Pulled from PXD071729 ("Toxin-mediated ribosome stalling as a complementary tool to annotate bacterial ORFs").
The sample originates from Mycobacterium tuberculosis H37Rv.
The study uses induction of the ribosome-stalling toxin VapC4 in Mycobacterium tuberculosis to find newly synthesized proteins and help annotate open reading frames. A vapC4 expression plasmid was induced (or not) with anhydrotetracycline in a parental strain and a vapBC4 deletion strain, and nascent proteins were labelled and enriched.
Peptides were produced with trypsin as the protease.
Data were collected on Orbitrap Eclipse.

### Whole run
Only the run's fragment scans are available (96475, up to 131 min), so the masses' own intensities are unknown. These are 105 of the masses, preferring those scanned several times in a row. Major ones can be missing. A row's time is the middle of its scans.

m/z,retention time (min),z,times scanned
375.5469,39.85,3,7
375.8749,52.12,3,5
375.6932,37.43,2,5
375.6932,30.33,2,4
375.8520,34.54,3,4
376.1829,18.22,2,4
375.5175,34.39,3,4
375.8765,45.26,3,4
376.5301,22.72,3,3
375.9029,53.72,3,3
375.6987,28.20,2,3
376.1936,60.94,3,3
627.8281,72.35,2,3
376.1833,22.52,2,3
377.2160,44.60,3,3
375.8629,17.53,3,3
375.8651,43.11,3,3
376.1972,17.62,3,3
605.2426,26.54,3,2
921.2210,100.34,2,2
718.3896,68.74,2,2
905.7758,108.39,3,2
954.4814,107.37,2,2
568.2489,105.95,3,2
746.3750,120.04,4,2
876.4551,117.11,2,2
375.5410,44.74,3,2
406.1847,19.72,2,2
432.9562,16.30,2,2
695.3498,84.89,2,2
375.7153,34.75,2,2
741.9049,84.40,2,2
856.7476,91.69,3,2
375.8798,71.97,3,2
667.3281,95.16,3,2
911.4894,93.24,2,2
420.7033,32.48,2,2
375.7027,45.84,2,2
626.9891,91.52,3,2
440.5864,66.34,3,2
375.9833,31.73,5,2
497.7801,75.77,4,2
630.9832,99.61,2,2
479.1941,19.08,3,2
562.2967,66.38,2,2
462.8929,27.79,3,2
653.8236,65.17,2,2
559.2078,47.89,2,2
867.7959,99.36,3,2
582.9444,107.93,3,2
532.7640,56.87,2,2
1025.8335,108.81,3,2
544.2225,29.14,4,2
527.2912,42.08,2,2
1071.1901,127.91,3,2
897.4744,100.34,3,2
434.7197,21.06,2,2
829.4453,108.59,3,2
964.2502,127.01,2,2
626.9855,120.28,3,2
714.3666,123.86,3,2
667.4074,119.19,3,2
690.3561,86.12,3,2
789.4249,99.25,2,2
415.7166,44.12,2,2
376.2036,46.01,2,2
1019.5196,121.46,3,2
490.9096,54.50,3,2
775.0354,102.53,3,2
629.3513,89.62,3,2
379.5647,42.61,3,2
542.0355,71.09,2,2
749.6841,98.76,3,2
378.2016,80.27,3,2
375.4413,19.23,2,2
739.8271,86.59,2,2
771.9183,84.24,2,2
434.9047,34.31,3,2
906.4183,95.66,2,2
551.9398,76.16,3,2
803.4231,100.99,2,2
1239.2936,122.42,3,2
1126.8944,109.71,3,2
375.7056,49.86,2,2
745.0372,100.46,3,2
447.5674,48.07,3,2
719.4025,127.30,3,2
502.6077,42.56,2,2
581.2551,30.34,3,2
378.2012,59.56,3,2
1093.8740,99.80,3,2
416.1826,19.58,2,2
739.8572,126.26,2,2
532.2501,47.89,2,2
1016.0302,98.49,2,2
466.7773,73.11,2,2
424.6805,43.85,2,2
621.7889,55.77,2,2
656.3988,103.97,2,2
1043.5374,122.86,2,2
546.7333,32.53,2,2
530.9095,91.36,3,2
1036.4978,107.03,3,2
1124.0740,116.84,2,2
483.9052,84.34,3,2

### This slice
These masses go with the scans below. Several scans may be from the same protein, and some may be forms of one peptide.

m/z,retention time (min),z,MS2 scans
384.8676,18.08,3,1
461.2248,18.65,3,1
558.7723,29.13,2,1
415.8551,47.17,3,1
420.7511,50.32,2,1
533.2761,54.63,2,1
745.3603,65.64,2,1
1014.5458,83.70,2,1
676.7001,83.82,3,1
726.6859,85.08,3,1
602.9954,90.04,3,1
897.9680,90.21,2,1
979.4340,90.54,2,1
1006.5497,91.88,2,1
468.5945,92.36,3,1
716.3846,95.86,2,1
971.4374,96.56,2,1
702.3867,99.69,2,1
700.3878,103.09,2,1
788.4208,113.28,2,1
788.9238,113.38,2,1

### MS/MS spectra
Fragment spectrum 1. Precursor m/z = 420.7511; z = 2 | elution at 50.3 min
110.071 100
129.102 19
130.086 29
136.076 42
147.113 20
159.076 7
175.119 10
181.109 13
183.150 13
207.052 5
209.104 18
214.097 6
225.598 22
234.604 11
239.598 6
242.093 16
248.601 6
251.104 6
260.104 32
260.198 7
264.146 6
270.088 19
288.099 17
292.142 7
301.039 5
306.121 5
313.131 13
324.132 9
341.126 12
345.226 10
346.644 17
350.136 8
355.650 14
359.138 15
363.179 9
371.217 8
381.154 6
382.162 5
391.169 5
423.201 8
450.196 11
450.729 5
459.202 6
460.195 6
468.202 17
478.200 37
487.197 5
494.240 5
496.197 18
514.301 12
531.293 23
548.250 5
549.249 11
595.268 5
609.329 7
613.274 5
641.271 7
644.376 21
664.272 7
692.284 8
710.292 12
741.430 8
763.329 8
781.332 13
Labelled peaks:
175.119: y1
345.226: y3
371.217: y7(2+)
531.293: y5
644.376: y6
741.430: y7
Assignment: VPLADAVR
Match confidence: fairly high
Protein: ATP-dependent 6-phosphofructokinase (pfkA, P9WID7)

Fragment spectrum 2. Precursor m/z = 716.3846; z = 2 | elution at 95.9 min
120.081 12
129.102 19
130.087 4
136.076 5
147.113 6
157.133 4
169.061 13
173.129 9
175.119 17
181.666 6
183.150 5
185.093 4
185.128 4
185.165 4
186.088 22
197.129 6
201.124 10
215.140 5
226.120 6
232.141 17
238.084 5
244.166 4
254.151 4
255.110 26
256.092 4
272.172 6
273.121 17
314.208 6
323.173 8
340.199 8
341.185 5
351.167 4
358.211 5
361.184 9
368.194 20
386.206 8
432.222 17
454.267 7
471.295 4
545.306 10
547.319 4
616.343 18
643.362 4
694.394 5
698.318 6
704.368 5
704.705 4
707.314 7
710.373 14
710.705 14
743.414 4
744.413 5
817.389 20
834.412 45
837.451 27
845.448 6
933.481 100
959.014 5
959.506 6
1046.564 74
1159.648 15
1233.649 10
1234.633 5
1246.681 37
Labelled peaks:
157.133: AI-CO internal
169.061: b2-NH3
173.129: SL-CO internal
175.119: y1
185.128: AI internal
186.088: b2
201.124: SL internal
232.141: y2
255.110: b3-H2O
256.092: b3-NH3
273.121: b3
314.208: SLI internal
358.211: a4
361.184: y3
368.194: b4-H2O
386.206: b4
432.222: y4
545.306: y5
616.343: y6
817.389: y7-NH3
834.412: y7
933.481: y8
1046.564: y9
1159.648: y10
1246.681: y11
Assignment: GQSLIVW(+31.99)AIAEGR
Match confidence: fairly high
Protein: Glutamate synthase [NADPH] small chain (gltD, P9WN19)

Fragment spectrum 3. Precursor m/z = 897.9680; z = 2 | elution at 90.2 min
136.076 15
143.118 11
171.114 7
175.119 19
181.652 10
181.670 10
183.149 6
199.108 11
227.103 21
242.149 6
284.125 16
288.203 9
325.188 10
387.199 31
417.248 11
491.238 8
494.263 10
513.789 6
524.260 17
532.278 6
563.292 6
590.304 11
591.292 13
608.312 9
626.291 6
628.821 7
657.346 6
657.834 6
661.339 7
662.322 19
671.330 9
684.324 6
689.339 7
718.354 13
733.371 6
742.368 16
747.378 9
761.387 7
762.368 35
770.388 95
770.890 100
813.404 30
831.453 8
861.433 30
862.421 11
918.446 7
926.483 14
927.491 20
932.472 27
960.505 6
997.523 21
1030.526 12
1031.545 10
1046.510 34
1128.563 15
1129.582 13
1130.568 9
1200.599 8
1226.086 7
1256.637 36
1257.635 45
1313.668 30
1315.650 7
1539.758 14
Labelled peaks:
175.119: y1
284.125: PEG internal
288.203: y2
325.188: PIN internal
417.248: y3
494.263: PEGPI internal
532.278: y4
628.821: y11(2+)
657.346: y12(2+)
761.387: y14-H2O(2+)
762.368: y6
770.388: y14(2+)
770.890: y14(2+) isotope
861.433: y7
932.472: y8
1046.510: y9
1256.637: y11
1257.635: y11 isotope
1313.668: y12
1539.758: y14
Assignment: AAIPEGPINAVTEDELR
Match confidence: high
Protein: 2-heptyl-1-hydroxyquinolin-4(1H)-one methyltransferase (htm, P9WKL5)
Further peaks fit a co-eluting peptide: GLAPGGHAAVGAAQGGYGAMALAAFHPDR (3+), giving b2 171.114, b3 242.149, y3 387.199, y4 524.260, b7 590.304, b8 661.339, y5 671.330, y6 742.368, y7 813.404, b10 831.453, y8 926.483, y9 997.523, y10 1128.563

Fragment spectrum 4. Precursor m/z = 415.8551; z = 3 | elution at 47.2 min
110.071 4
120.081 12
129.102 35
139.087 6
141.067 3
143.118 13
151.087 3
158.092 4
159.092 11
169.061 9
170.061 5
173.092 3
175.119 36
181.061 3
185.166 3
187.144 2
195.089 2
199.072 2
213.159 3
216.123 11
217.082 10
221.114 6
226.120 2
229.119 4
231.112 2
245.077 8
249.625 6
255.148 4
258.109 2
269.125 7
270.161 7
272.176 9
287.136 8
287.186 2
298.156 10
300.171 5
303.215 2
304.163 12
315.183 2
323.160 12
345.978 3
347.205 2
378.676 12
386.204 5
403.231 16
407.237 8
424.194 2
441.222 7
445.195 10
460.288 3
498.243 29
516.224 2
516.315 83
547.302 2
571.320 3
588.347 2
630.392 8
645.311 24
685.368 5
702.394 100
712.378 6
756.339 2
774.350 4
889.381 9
Labelled peaks:
110.071: H immonium
120.081: F immonium
158.092: y1-NH3
169.061: b2-H2O
175.119: y1
221.114: y3(2+)
249.625: y4(2+)
287.136: y2-NH3
304.163: y2
323.160: y5(2+)
378.676: y6-H2O(2+)
424.194: y3-NH3
441.222: y3
445.195: y7(2+)
498.243: y4
645.311: y5
756.339: y6-H2O
774.350: y6
889.381: y7
Assignment: EGGLDEFGHER
Match confidence: high
Protein: ATP-dependent 6-phosphofructokinase (pfkA, P9WID7)
Further peaks fit a co-eluting peptide: AEGLLTAR (2+), giving b3 258.109, y3 347.205, y4 460.288, y6 630.392

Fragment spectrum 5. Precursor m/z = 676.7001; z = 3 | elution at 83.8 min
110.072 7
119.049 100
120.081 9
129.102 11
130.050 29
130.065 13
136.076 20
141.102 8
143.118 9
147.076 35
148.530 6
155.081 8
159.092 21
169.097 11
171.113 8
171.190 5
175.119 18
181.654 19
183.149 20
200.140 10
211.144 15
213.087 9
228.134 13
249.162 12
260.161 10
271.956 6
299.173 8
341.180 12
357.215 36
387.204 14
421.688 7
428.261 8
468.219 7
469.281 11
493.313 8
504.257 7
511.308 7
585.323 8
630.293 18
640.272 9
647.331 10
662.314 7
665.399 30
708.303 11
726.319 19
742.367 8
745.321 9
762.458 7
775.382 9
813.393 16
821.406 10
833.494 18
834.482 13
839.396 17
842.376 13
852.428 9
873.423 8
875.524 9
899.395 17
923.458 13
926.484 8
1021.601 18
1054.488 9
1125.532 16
Labelled peaks:
130.050: y1-NH3
136.076: Y immonium
147.076: y1
249.162: a2
260.161: y2
357.215: y3
493.313: PAPVK internal
511.308: y10(2+)
662.314: b7-CH4SO
708.303: b7-H2O
726.319: b7
839.396: b8
1021.601: y10
Assignment: YLM(+15.99)GSSALPAPVKPTAAPLQ
Match confidence: fairly high
Protein: Glutamate synthase [NADPH] small chain (gltD, P9WN19)

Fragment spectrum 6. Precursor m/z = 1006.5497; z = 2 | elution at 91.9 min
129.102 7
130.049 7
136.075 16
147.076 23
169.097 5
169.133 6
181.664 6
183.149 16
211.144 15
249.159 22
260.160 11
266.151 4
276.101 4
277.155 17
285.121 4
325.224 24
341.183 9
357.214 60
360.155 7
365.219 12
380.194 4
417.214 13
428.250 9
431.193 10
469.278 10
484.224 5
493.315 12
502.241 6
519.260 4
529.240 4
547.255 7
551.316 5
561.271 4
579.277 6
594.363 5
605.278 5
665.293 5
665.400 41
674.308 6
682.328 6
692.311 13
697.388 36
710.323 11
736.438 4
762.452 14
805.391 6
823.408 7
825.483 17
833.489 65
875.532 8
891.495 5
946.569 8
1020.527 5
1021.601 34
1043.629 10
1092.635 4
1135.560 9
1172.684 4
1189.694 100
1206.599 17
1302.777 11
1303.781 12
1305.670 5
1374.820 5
Compared with scan 5, the neutral mass is about 15.99 Da lighter. Recurring here: scan 5's y1, y2, y3 and y10. Moved by the same mass: that scan's b7 to 710.323, b8 to 823.408.
Labelled peaks:
130.049: y1-NH3
136.075: Y immonium
147.076: y1
169.097: PA internal
183.149: LP-CO internal
211.144: LP internal
249.159: a2
260.160: y2
266.151: PAP internal
276.101: MGS internal
277.155: b2
325.224: PVK internal
341.183: PTAA internal
357.214: y3
365.219: PAPV internal
428.250: y4
493.315: PAPVK internal
551.316: PTAAPL internal
594.363: PVKPTA internal
682.328: a7
692.311: b7-H2O
697.388: y7
710.323: b7
805.391: b8-H2O
823.408: b8
825.483: y8
1021.601: y10
1092.635: y11
1189.694: y12
1302.777: y13
1303.781: y13 isotope
Assignment: YLMGSSALPAPVKPTAAPLQ
Match confidence: high
Protein: Glutamate synthase [NADPH] small chain (gltD, P9WN19)

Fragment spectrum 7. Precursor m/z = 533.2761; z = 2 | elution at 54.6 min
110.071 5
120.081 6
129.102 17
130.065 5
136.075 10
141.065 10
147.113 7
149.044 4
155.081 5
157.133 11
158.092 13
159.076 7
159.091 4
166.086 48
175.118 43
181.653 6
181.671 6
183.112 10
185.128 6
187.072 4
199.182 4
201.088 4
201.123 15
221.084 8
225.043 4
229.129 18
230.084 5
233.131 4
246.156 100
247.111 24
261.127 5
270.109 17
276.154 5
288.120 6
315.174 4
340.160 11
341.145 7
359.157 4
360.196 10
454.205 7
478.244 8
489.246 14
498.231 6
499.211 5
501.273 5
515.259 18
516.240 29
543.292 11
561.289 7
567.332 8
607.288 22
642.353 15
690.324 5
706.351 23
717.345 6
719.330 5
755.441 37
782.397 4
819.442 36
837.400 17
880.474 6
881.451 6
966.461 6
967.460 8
Labelled peaks:
158.092: y1-NH3
175.118: y1
183.112: b2-CH4SO
247.111: b2
360.196: b3
478.244: y4
501.273: precursor-CH4SO(2+)
607.288: y5
642.353: y6-CH4SO
706.351: y6
755.441: y7-CH4SO
819.442: y7
966.461: y8
Assignment: VM(+15.99)LVEVM(+15.99)GR
Match confidence: high
Protein: ATP-dependent 6-phosphofructokinase (pfkA, P9WID7)

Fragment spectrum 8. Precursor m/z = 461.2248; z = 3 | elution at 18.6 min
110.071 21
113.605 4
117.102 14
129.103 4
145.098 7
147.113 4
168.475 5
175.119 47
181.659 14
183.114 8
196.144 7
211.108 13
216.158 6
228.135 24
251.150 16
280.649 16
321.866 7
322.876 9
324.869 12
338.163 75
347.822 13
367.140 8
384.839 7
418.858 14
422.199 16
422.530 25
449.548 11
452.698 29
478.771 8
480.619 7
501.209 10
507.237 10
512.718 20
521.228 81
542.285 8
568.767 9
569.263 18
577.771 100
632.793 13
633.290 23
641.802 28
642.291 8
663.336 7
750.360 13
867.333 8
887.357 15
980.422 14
Labelled peaks:
110.071: H immonium
175.119: y1
211.108: b2-NH3
228.135: b2
251.150: LH internal
280.649: y4(2+)
338.163: y5(2+)
347.822: y8(3+)
367.140: HND internal
452.698: y7(2+)
501.209: NDDR internal
512.718: y8-NH3(2+)
521.228: y8(2+)
542.285: y4-H2O
568.767: y9-H2O(2+)
569.263: y9-NH3(2+)
577.771: y9(2+)
632.793: y10-H2O(2+)
633.290: y10-NH3(2+)
641.802: y10(2+)
887.357: y7-NH3
Assignment: VQLHNDDRNDR
Match confidence: high
Protein: ATP-dependent 6-phosphofructokinase (pfkA, P9WID7)

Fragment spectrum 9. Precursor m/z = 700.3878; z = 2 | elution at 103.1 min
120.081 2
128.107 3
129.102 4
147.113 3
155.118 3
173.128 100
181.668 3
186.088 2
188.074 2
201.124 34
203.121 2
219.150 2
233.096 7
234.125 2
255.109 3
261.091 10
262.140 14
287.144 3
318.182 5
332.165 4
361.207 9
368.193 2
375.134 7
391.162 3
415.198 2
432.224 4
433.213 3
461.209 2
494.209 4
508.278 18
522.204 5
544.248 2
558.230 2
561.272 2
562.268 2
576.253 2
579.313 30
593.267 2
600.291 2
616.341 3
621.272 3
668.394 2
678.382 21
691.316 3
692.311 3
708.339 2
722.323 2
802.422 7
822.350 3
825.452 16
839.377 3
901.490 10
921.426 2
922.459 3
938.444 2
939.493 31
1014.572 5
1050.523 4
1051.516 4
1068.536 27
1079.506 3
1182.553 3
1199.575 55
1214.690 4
Relative to scan 2, this peptide measures about 31.99 Da lighter. Recurring here: scan 2's b2, y4 and y6. Moved by the same mass: that scan's y7 to 802.422, y8 to 901.490, y9 to 1014.572, y11 to 1214.690.
Labelled peaks:
186.088: b2
255.109: b3-H2O
368.193: b4-H2O
415.198: y4-NH3
432.224: y4
616.341: y6
802.422: y7
901.490: y8
1014.572: y9
1214.690: y11
Assignment: GQSLIVWAIAEGR
Match confidence: fairly high
Protein: Glutamate synthase [NADPH] small chain (gltD, P9WN19)
Further peaks fit a co-eluting peptide: TVMENFVAFVDK (2+), giving y1 147.113, b2 201.124, y2 262.140, b3 332.165, y3 361.207, b4 461.209, y4 508.278, y5 579.313, y6 678.382, b6 722.323, y7 825.452, y8 939.493, y9 1068.536, y10 1199.575

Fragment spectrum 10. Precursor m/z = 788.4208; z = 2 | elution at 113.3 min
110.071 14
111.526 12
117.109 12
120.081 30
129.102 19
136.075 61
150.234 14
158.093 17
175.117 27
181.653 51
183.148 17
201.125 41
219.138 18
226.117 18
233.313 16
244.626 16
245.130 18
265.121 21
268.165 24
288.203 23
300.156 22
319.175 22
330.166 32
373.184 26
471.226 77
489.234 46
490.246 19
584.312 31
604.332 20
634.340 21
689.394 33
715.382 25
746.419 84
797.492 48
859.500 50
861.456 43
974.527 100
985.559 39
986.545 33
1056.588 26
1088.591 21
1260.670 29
Labelled peaks:
120.081: F immonium
158.093: y1-NH3
175.117: y1
226.117: PAG internal
245.130: b2
288.203: y2
373.184: b4
797.492: y7
985.559: y9
1056.588: y10
1260.670: y12
Assignment: FPAGFAGMPALLDIR
Match confidence: high
Protein: 2-heptyl-1-hydroxyquinolin-4(1H)-one methyltransferase (htm, P9WKL5)

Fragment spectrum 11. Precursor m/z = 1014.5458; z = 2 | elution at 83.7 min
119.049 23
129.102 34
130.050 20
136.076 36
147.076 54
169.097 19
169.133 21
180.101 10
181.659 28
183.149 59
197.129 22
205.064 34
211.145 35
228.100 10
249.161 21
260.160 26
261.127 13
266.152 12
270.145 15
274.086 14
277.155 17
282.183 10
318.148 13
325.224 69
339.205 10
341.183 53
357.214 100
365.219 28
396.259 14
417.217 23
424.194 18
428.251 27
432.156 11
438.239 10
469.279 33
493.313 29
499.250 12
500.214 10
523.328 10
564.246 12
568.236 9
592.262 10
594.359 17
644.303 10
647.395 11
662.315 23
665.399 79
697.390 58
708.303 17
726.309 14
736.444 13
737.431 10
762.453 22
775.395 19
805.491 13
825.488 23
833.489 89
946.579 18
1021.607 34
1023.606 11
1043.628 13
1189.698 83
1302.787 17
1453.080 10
Same neutral mass as scan 5, in a different charge state and at about the same time. Recurring here: that scan's b7, y1, y2, y3 and y10.
Labelled peaks:
130.050: y1-NH3
136.076: Y immonium
147.076: y1
249.161: a2
260.160: y2
266.152: PAP internal
270.145: PTA internal
277.155: b2
282.183: ALP internal
318.148: LM(+15.99)G internal
325.224: PVK internal
339.205: y3-H2O
341.183: PTAA internal
357.214: y3
365.219: PAPV internal
396.259: APVK internal
417.217: b4-CH4SO
424.194: b3
428.251: y4
438.239: PTAAP internal
493.313: PAPVK internal
523.328: PVKPT internal
594.359: PVKPTA internal
662.315: b7-CH4SO
697.390: y7
708.303: b7-H2O
726.309: b7
775.395: b8-CH4SO
825.488: y8
1021.607: y10
1189.698: y12
1302.787: y13
Assignment: YLM(+15.99)GSSALPAPVKPTAAPLQ
Match confidence: high
Protein: Glutamate synthase [NADPH] small chain (gltD, P9WN19)

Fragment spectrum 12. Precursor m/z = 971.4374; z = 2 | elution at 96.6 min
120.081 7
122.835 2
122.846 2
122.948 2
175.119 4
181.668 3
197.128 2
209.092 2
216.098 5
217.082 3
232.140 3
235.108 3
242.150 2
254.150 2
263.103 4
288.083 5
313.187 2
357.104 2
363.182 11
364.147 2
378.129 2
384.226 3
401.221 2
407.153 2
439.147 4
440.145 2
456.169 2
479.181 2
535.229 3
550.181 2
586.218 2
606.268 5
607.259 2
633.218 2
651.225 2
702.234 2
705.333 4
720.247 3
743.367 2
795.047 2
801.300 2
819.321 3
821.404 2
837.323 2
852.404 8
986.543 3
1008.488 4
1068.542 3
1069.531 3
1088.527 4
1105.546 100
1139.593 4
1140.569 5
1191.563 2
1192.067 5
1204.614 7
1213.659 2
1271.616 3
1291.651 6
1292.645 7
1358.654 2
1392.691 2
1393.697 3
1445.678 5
Labelled peaks:
120.081: F immonium
175.119: y1
197.128: VP internal
217.082: DT internal
232.140: y2
235.108: DF-CO internal
254.150: VPG internal
263.103: DF internal
288.083: b3
363.182: y3
364.147: FDT internal
378.129: DDF internal
401.221: PGVF internal
535.229: y5
550.181: b5
606.268: y6
633.218: b6-H2O
651.225: b6
705.333: y7
720.247: b7-H2O
819.321: b8-H2O
837.323: b8
852.404: y8
1008.488: y10
1088.527: y11-NH3
1105.546: y11
1204.614: y12
1291.651: y13
1292.645: y13 isotope
1392.691: y14
1393.697: y14 isotope
Assignment: GDDFDTSVPGVFVAGDMGR
Match confidence: high
Protein: Glutamate synthase [NADPH] small chain (gltD, P9WN19)

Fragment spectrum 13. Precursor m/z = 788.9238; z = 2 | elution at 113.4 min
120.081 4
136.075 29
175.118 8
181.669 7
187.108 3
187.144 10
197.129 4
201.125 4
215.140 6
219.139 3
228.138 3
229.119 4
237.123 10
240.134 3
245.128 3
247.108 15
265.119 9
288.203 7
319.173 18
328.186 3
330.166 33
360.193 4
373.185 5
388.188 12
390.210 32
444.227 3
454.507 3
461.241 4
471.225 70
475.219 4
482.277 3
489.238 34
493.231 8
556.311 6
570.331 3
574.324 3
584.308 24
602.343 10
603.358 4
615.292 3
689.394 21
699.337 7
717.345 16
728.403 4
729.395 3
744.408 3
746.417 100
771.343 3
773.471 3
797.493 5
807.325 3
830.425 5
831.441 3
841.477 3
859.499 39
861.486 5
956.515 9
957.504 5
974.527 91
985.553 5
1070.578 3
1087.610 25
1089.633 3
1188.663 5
Labelled peaks:
120.081: F immonium
175.118: y1
245.128: b2
288.203: y2
373.185: b4
602.343: y11(2+)
797.493: y7
985.553: y9
Assignment: FPAGFAGMPALLDIR picked at isotope +1
Match confidence: low
Protein: 2-heptyl-1-hydroxyquinolin-4(1H)-one methyltransferase (htm, P9WKL5), if the peptide is right

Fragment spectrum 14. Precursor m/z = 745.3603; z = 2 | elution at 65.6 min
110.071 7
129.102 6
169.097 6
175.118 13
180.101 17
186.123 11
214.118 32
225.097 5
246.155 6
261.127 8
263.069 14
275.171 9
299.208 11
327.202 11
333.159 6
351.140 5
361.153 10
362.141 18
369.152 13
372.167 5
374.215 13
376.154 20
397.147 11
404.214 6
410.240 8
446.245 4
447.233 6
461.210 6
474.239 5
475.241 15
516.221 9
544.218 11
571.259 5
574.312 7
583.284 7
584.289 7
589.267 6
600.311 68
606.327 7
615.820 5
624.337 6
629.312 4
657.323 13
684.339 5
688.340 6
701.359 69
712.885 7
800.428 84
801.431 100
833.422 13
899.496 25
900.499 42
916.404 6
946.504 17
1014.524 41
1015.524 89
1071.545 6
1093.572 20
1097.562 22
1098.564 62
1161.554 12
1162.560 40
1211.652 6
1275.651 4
Labelled peaks:
110.071: H immonium
129.102: y1-H2O
275.171: y3
369.152: a4
397.147: b4
404.214: y4
516.221: a5
544.218: b5
574.312: y6
615.820: y11(2+)
833.422: y8
916.404: b8
946.504: y9
1093.572: y10
Assignment: GDSHFIC(+57.02)VVAEGAK
Match confidence: fairly high
Protein: ATP-dependent 6-phosphofructokinase (pfkA, P9WID7)

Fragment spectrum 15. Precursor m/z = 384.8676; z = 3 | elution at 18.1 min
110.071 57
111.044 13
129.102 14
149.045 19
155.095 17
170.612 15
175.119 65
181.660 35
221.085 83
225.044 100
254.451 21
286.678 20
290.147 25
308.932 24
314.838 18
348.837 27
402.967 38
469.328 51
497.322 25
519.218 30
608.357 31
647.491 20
Labelled peaks:
110.071: H immonium
175.119: y1
290.147: y2
469.328: a4
497.322: b4
519.218: y4
Assignment: RVQLHNDDR
Match confidence: fairly high
Protein: ATP-dependent 6-phosphofructokinase (pfkA, P9WID7)

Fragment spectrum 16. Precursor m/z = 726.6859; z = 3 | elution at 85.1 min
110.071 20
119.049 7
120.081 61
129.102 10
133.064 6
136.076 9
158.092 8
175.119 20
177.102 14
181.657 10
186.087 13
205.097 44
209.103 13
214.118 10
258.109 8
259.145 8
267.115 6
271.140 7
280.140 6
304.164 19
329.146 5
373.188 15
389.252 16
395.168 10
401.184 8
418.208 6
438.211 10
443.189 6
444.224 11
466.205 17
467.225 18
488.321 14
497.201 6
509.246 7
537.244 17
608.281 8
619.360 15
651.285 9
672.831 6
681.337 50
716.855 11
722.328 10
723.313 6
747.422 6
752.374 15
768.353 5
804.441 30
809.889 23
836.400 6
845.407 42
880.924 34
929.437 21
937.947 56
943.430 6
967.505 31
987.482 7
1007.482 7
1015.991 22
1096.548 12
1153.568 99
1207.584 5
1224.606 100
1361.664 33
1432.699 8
Labelled peaks:
110.071: H immonium
120.081: F immonium
136.076: Y immonium
158.092: y1-NH3
175.119: y1
177.102: a2
186.087: NA internal
205.097: b2
209.103: AH internal
214.118: VN internal
258.109: AAD internal
271.140: GVN internal
280.140: AAH internal
304.164: b3
329.146: AADA internal
389.252: y3
395.168: DAAH internal
401.184: b4-NH3
418.208: b4
488.321: y4
619.360: y5
681.337: y12(2+)
716.855: y13(2+)
747.422: y6
752.374: y14(2+)
804.441: y7
809.889: y15(2+)
836.400: y16-H2O(2+)
845.407: y16(2+)
880.924: y17(2+)
929.437: y18-NH3(2+)
937.947: y18(2+)
967.505: y8
987.482: y19(2+)
1015.991: y20(2+)
1096.548: y9
1153.568: y10
1207.584: y11-NH3
1224.606: y11
1361.664: y12
1432.699: y13
Assignment: FGVNAADAAHAGEYGQMVTLR
Match confidence: high
Protein: ATP-dependent 6-phosphofructokinase (pfkA, P9WID7)

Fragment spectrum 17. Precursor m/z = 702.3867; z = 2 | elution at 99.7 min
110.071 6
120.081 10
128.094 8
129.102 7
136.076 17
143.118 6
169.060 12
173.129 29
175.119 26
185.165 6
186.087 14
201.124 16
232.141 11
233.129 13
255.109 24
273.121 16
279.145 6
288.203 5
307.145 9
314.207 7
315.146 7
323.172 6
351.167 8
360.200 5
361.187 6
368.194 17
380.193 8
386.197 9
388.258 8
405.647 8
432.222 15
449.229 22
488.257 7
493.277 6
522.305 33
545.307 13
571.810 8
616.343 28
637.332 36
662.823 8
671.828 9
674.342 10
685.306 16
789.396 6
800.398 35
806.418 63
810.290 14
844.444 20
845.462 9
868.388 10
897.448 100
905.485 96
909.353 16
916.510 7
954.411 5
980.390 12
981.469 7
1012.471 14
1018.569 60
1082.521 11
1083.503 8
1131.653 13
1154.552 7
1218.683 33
Against scan 9, this peptide measures about 4.00 Da heavier. Shared peaks include scan 9's b2, y4 and y6. Shifted by that mass: scan 9's y7 to 806.418, y8 to 905.485, y9 to 1018.569, y11 to 1218.683.
Labelled peaks:
169.060: b2-NH3
173.129: SL-CO internal
175.119: y1
186.087: b2
201.124: SL internal
232.141: y2
255.109: b3-H2O
273.121: b3
314.207: SLI internal
361.187: y3
368.194: b4-H2O
432.222: y4
545.307: y5
616.343: y6
789.396: y7-NH3
806.418: y7
905.485: y8
1018.569: y9
1131.653: y10
1218.683: y11
Assignment: GQSLIVW(+3.99)AIAEGR
Match confidence: fairly high
Protein: Glutamate synthase [NADPH] small chain (gltD, P9WN19)

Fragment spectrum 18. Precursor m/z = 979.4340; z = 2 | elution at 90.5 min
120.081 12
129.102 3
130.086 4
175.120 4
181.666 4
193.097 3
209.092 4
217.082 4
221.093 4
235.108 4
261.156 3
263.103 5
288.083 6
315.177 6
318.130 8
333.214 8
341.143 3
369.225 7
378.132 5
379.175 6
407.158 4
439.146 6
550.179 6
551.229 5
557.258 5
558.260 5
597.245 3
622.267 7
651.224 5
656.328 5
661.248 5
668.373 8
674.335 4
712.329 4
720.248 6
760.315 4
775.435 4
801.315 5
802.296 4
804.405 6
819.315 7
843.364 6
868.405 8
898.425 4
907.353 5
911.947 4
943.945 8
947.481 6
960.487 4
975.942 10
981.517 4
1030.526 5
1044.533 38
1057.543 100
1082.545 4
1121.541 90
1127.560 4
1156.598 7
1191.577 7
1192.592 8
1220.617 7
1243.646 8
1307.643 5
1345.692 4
Relative to scan 12, this peptide measures about 15.99 Da heavier. The peaks in common include scan 12's b3, b5, b6 and y1. Shifted by that mass: scan 12's y3 to 379.175, y5 to 551.229, y6 to 622.267, y8 to 868.405, y11 to 1121.541.
Labelled peaks:
120.081: F immonium
175.120: y1
288.083: b3
315.177: y3-CH4SO
378.132: DDF internal
379.175: y3
550.179: b5
551.229: y5
558.260: y6-CH4SO
622.267: y6
651.224: b6
720.248: b7-H2O
804.405: y8-CH4SO
819.315: b8-H2O
868.405: y8
960.487: y10-CH4SO
1057.543: y11-CH4SO
1121.541: y11
1220.617: y12
1243.646: y13-CH4SO
1307.643: y13
Assignment: GDDFDTSVPGVFVAGDM(+15.99)GR
Match confidence: high
Protein: Glutamate synthase [NADPH] small chain (gltD, P9WN19)
Further peaks fit a co-eluting peptide: TTDVTGVVTLPEGTEM(+15.99)VM(+15.99)PGDNTNISVK (3+), giving b3 318.130, y3 333.214, b7 674.335, y7 775.435, y9 947.481, y10 1044.533, y11 1191.577

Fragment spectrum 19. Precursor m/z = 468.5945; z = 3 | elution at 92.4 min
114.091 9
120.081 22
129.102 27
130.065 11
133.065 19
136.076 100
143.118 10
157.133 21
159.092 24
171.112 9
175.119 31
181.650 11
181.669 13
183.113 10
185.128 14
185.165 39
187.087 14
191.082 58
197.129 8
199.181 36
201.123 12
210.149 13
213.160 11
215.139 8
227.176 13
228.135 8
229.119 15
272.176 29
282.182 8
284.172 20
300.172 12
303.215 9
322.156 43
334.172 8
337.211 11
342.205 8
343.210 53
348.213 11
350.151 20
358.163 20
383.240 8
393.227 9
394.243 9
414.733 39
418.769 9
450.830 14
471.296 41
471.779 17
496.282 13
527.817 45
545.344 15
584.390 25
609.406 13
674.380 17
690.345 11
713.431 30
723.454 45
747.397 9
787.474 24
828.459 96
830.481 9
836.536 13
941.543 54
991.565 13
Labelled peaks:
136.076: Y immonium
159.092: W immonium
175.119: y1
199.181: II-CO internal
201.123: ID-CO internal
227.176: II internal
229.119: ID internal
272.176: WI-CO internal
300.172: WI internal
322.156: a2
342.205: IID internal
343.210: y3
348.213: y6-H2O(2+)
350.151: b2
358.163: IDE internal
414.733: y7(2+)
527.817: y9(2+)
584.390: y5
713.431: y6
828.459: y7
941.543: y8
Assignment: YWIIDEIKPAR
Match confidence: high
Protein: 2-heptyl-1-hydroxyquinolin-4(1H)-one methyltransferase (htm, P9WKL5)

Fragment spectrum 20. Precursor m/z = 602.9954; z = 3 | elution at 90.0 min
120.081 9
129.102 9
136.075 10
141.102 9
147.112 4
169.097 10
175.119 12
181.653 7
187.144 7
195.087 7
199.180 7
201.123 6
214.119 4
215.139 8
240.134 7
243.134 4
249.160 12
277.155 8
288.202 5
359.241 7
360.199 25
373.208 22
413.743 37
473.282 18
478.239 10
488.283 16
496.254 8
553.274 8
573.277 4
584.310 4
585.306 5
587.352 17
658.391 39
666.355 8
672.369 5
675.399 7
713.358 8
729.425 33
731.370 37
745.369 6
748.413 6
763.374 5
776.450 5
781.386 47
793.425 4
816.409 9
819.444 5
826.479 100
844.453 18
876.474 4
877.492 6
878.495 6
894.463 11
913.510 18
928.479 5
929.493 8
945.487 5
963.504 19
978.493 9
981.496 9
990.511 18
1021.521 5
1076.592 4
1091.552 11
Labelled peaks:
141.102: PA-CO internal
169.097: PA internal
175.119: y1
195.087: b2
201.123: TV internal
240.134: PAA internal
243.134: EL internal
359.241: y3
413.743: y8(2+)
478.239: b5-H2O
488.283: y4
496.254: b5
553.274: b6
587.352: y5
658.391: y6
666.355: b7
729.425: y7
763.374: b8-H2O
781.386: b8
826.479: y8
894.463: b9
913.510: y9
981.496: b10
Assignment: GHTTVGLDLSPAAVELAR
Match confidence: high
Protein: 2-heptyl-1-hydroxyquinolin-4(1H)-one methyltransferase (htm, P9WKL5)
Further peaks fit a co-eluting peptide: LTGNFWLPEK (2+), giving y1 147.112, b2 215.139, y3 373.208, y5 672.369, y6 819.444, b8 929.493, y8 990.511, y9 1091.552

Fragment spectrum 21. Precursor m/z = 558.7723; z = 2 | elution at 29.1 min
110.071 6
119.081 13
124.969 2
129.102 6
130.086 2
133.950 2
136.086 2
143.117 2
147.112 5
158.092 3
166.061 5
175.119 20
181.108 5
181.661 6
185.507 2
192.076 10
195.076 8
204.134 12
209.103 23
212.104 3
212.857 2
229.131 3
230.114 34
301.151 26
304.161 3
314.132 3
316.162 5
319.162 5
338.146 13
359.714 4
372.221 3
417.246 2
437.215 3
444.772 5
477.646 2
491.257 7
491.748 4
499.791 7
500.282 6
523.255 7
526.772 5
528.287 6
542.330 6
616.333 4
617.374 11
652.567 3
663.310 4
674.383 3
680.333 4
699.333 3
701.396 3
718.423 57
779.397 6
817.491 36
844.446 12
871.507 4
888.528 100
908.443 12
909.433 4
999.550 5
Labelled peaks:
110.071: H immonium
129.102: y1-H2O
130.086: y1-NH3
147.112: y1
181.108: a2
204.134: y2
209.103: b2
301.151: y3-H2O
319.162: y3
338.146: b3
437.215: b4
491.257: y9-CH4SO(2+)
523.255: y9(2+)
526.772: precursor-CH4SO(2+)
616.333: y6-CH4SO
663.310: y6-NH3
680.333: y6
779.397: y7
844.446: y8-CH4SO
908.443: y8
Assignment: AHEVTM(+15.99)LDGK
Match confidence: high
Protein: Glutamate synthase [NADPH] small chain (gltD, P9WN19)
Further peaks fit a co-eluting peptide: TQAVTSNLKR (2+), giving y1 175.119, b2 230.114, y5 617.374, y6 718.423, y7 817.491, y8 888.528

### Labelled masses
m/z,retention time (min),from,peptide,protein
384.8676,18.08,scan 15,RVQLHNDDR,pfkA
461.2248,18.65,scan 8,VQLHNDDRNDR,pfkA
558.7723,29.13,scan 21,AHEVTM(+15.99)LDGK,gltD
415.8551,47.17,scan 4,EGGLDEFGHER,pfkA
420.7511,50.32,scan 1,VPLADAVR,pfkA
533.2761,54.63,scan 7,VM(+15.99)LVEVM(+15.99)GR,pfkA
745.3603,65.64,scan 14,GDSHFIC(+57.02)VVAEGAK,pfkA
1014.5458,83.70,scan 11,YLM(+15.99)GSSALPAPVKPTAAPLQ,gltD
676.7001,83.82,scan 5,YLM(+15.99)GSSALPAPVKPTAAPLQ,gltD
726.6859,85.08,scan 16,FGVNAADAAHAGEYGQMVTLR,pfkA
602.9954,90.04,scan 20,GHTTVGLDLSPAAVELAR,htm
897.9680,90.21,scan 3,AAIPEGPINAVTEDELR,htm
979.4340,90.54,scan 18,GDDFDTSVPGVFVAGDM(+15.99)GR,gltD
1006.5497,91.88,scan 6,YLMGSSALPAPVKPTAAPLQ,gltD
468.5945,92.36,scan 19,YWIIDEIKPAR,htm
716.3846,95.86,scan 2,GQSLIVW(+31.99)AIAEGR,gltD
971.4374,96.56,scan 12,GDDFDTSVPGVFVAGDMGR,gltD
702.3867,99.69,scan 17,GQSLIVW(+3.99)AIAEGR,gltD
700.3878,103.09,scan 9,GQSLIVWAIAEGR,gltD
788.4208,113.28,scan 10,FPAGFAGMPALLDIR,htm
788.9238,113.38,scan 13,FPAGFAGMPALLDIR picked at isotope +1 (only a guess),"htm, if the peptide is right"

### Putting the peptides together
- Scans 1, 4, 7, 8, 14, 15 and 16: 7 peptides of ATP-dependent 6-phosphofructokinase (pfkA, P9WID7). These scans cover residues 49-60, 164-172, 213-226, 236-246, 291-311 and 318-325 of its 343 residues.
- Scans 2, 5, 6, 9, 11, 12, 17, 18 and 21: 4 peptides of Glutamate synthase [NADPH] small chain (gltD, P9WN19). These scans cover residues 373-382, 429-460 and 469-488 of its 488 residues.
- Scans 3, 10, 19 and 20: 4 peptides of 2-heptyl-1-hydroxyquinolin-4(1H)-one methyltransferase (htm, P9WKL5). These scans cover residues 84-101, 171-187, 193-203 and 208-222 of its 241 residues. Scan 13 may belong here too.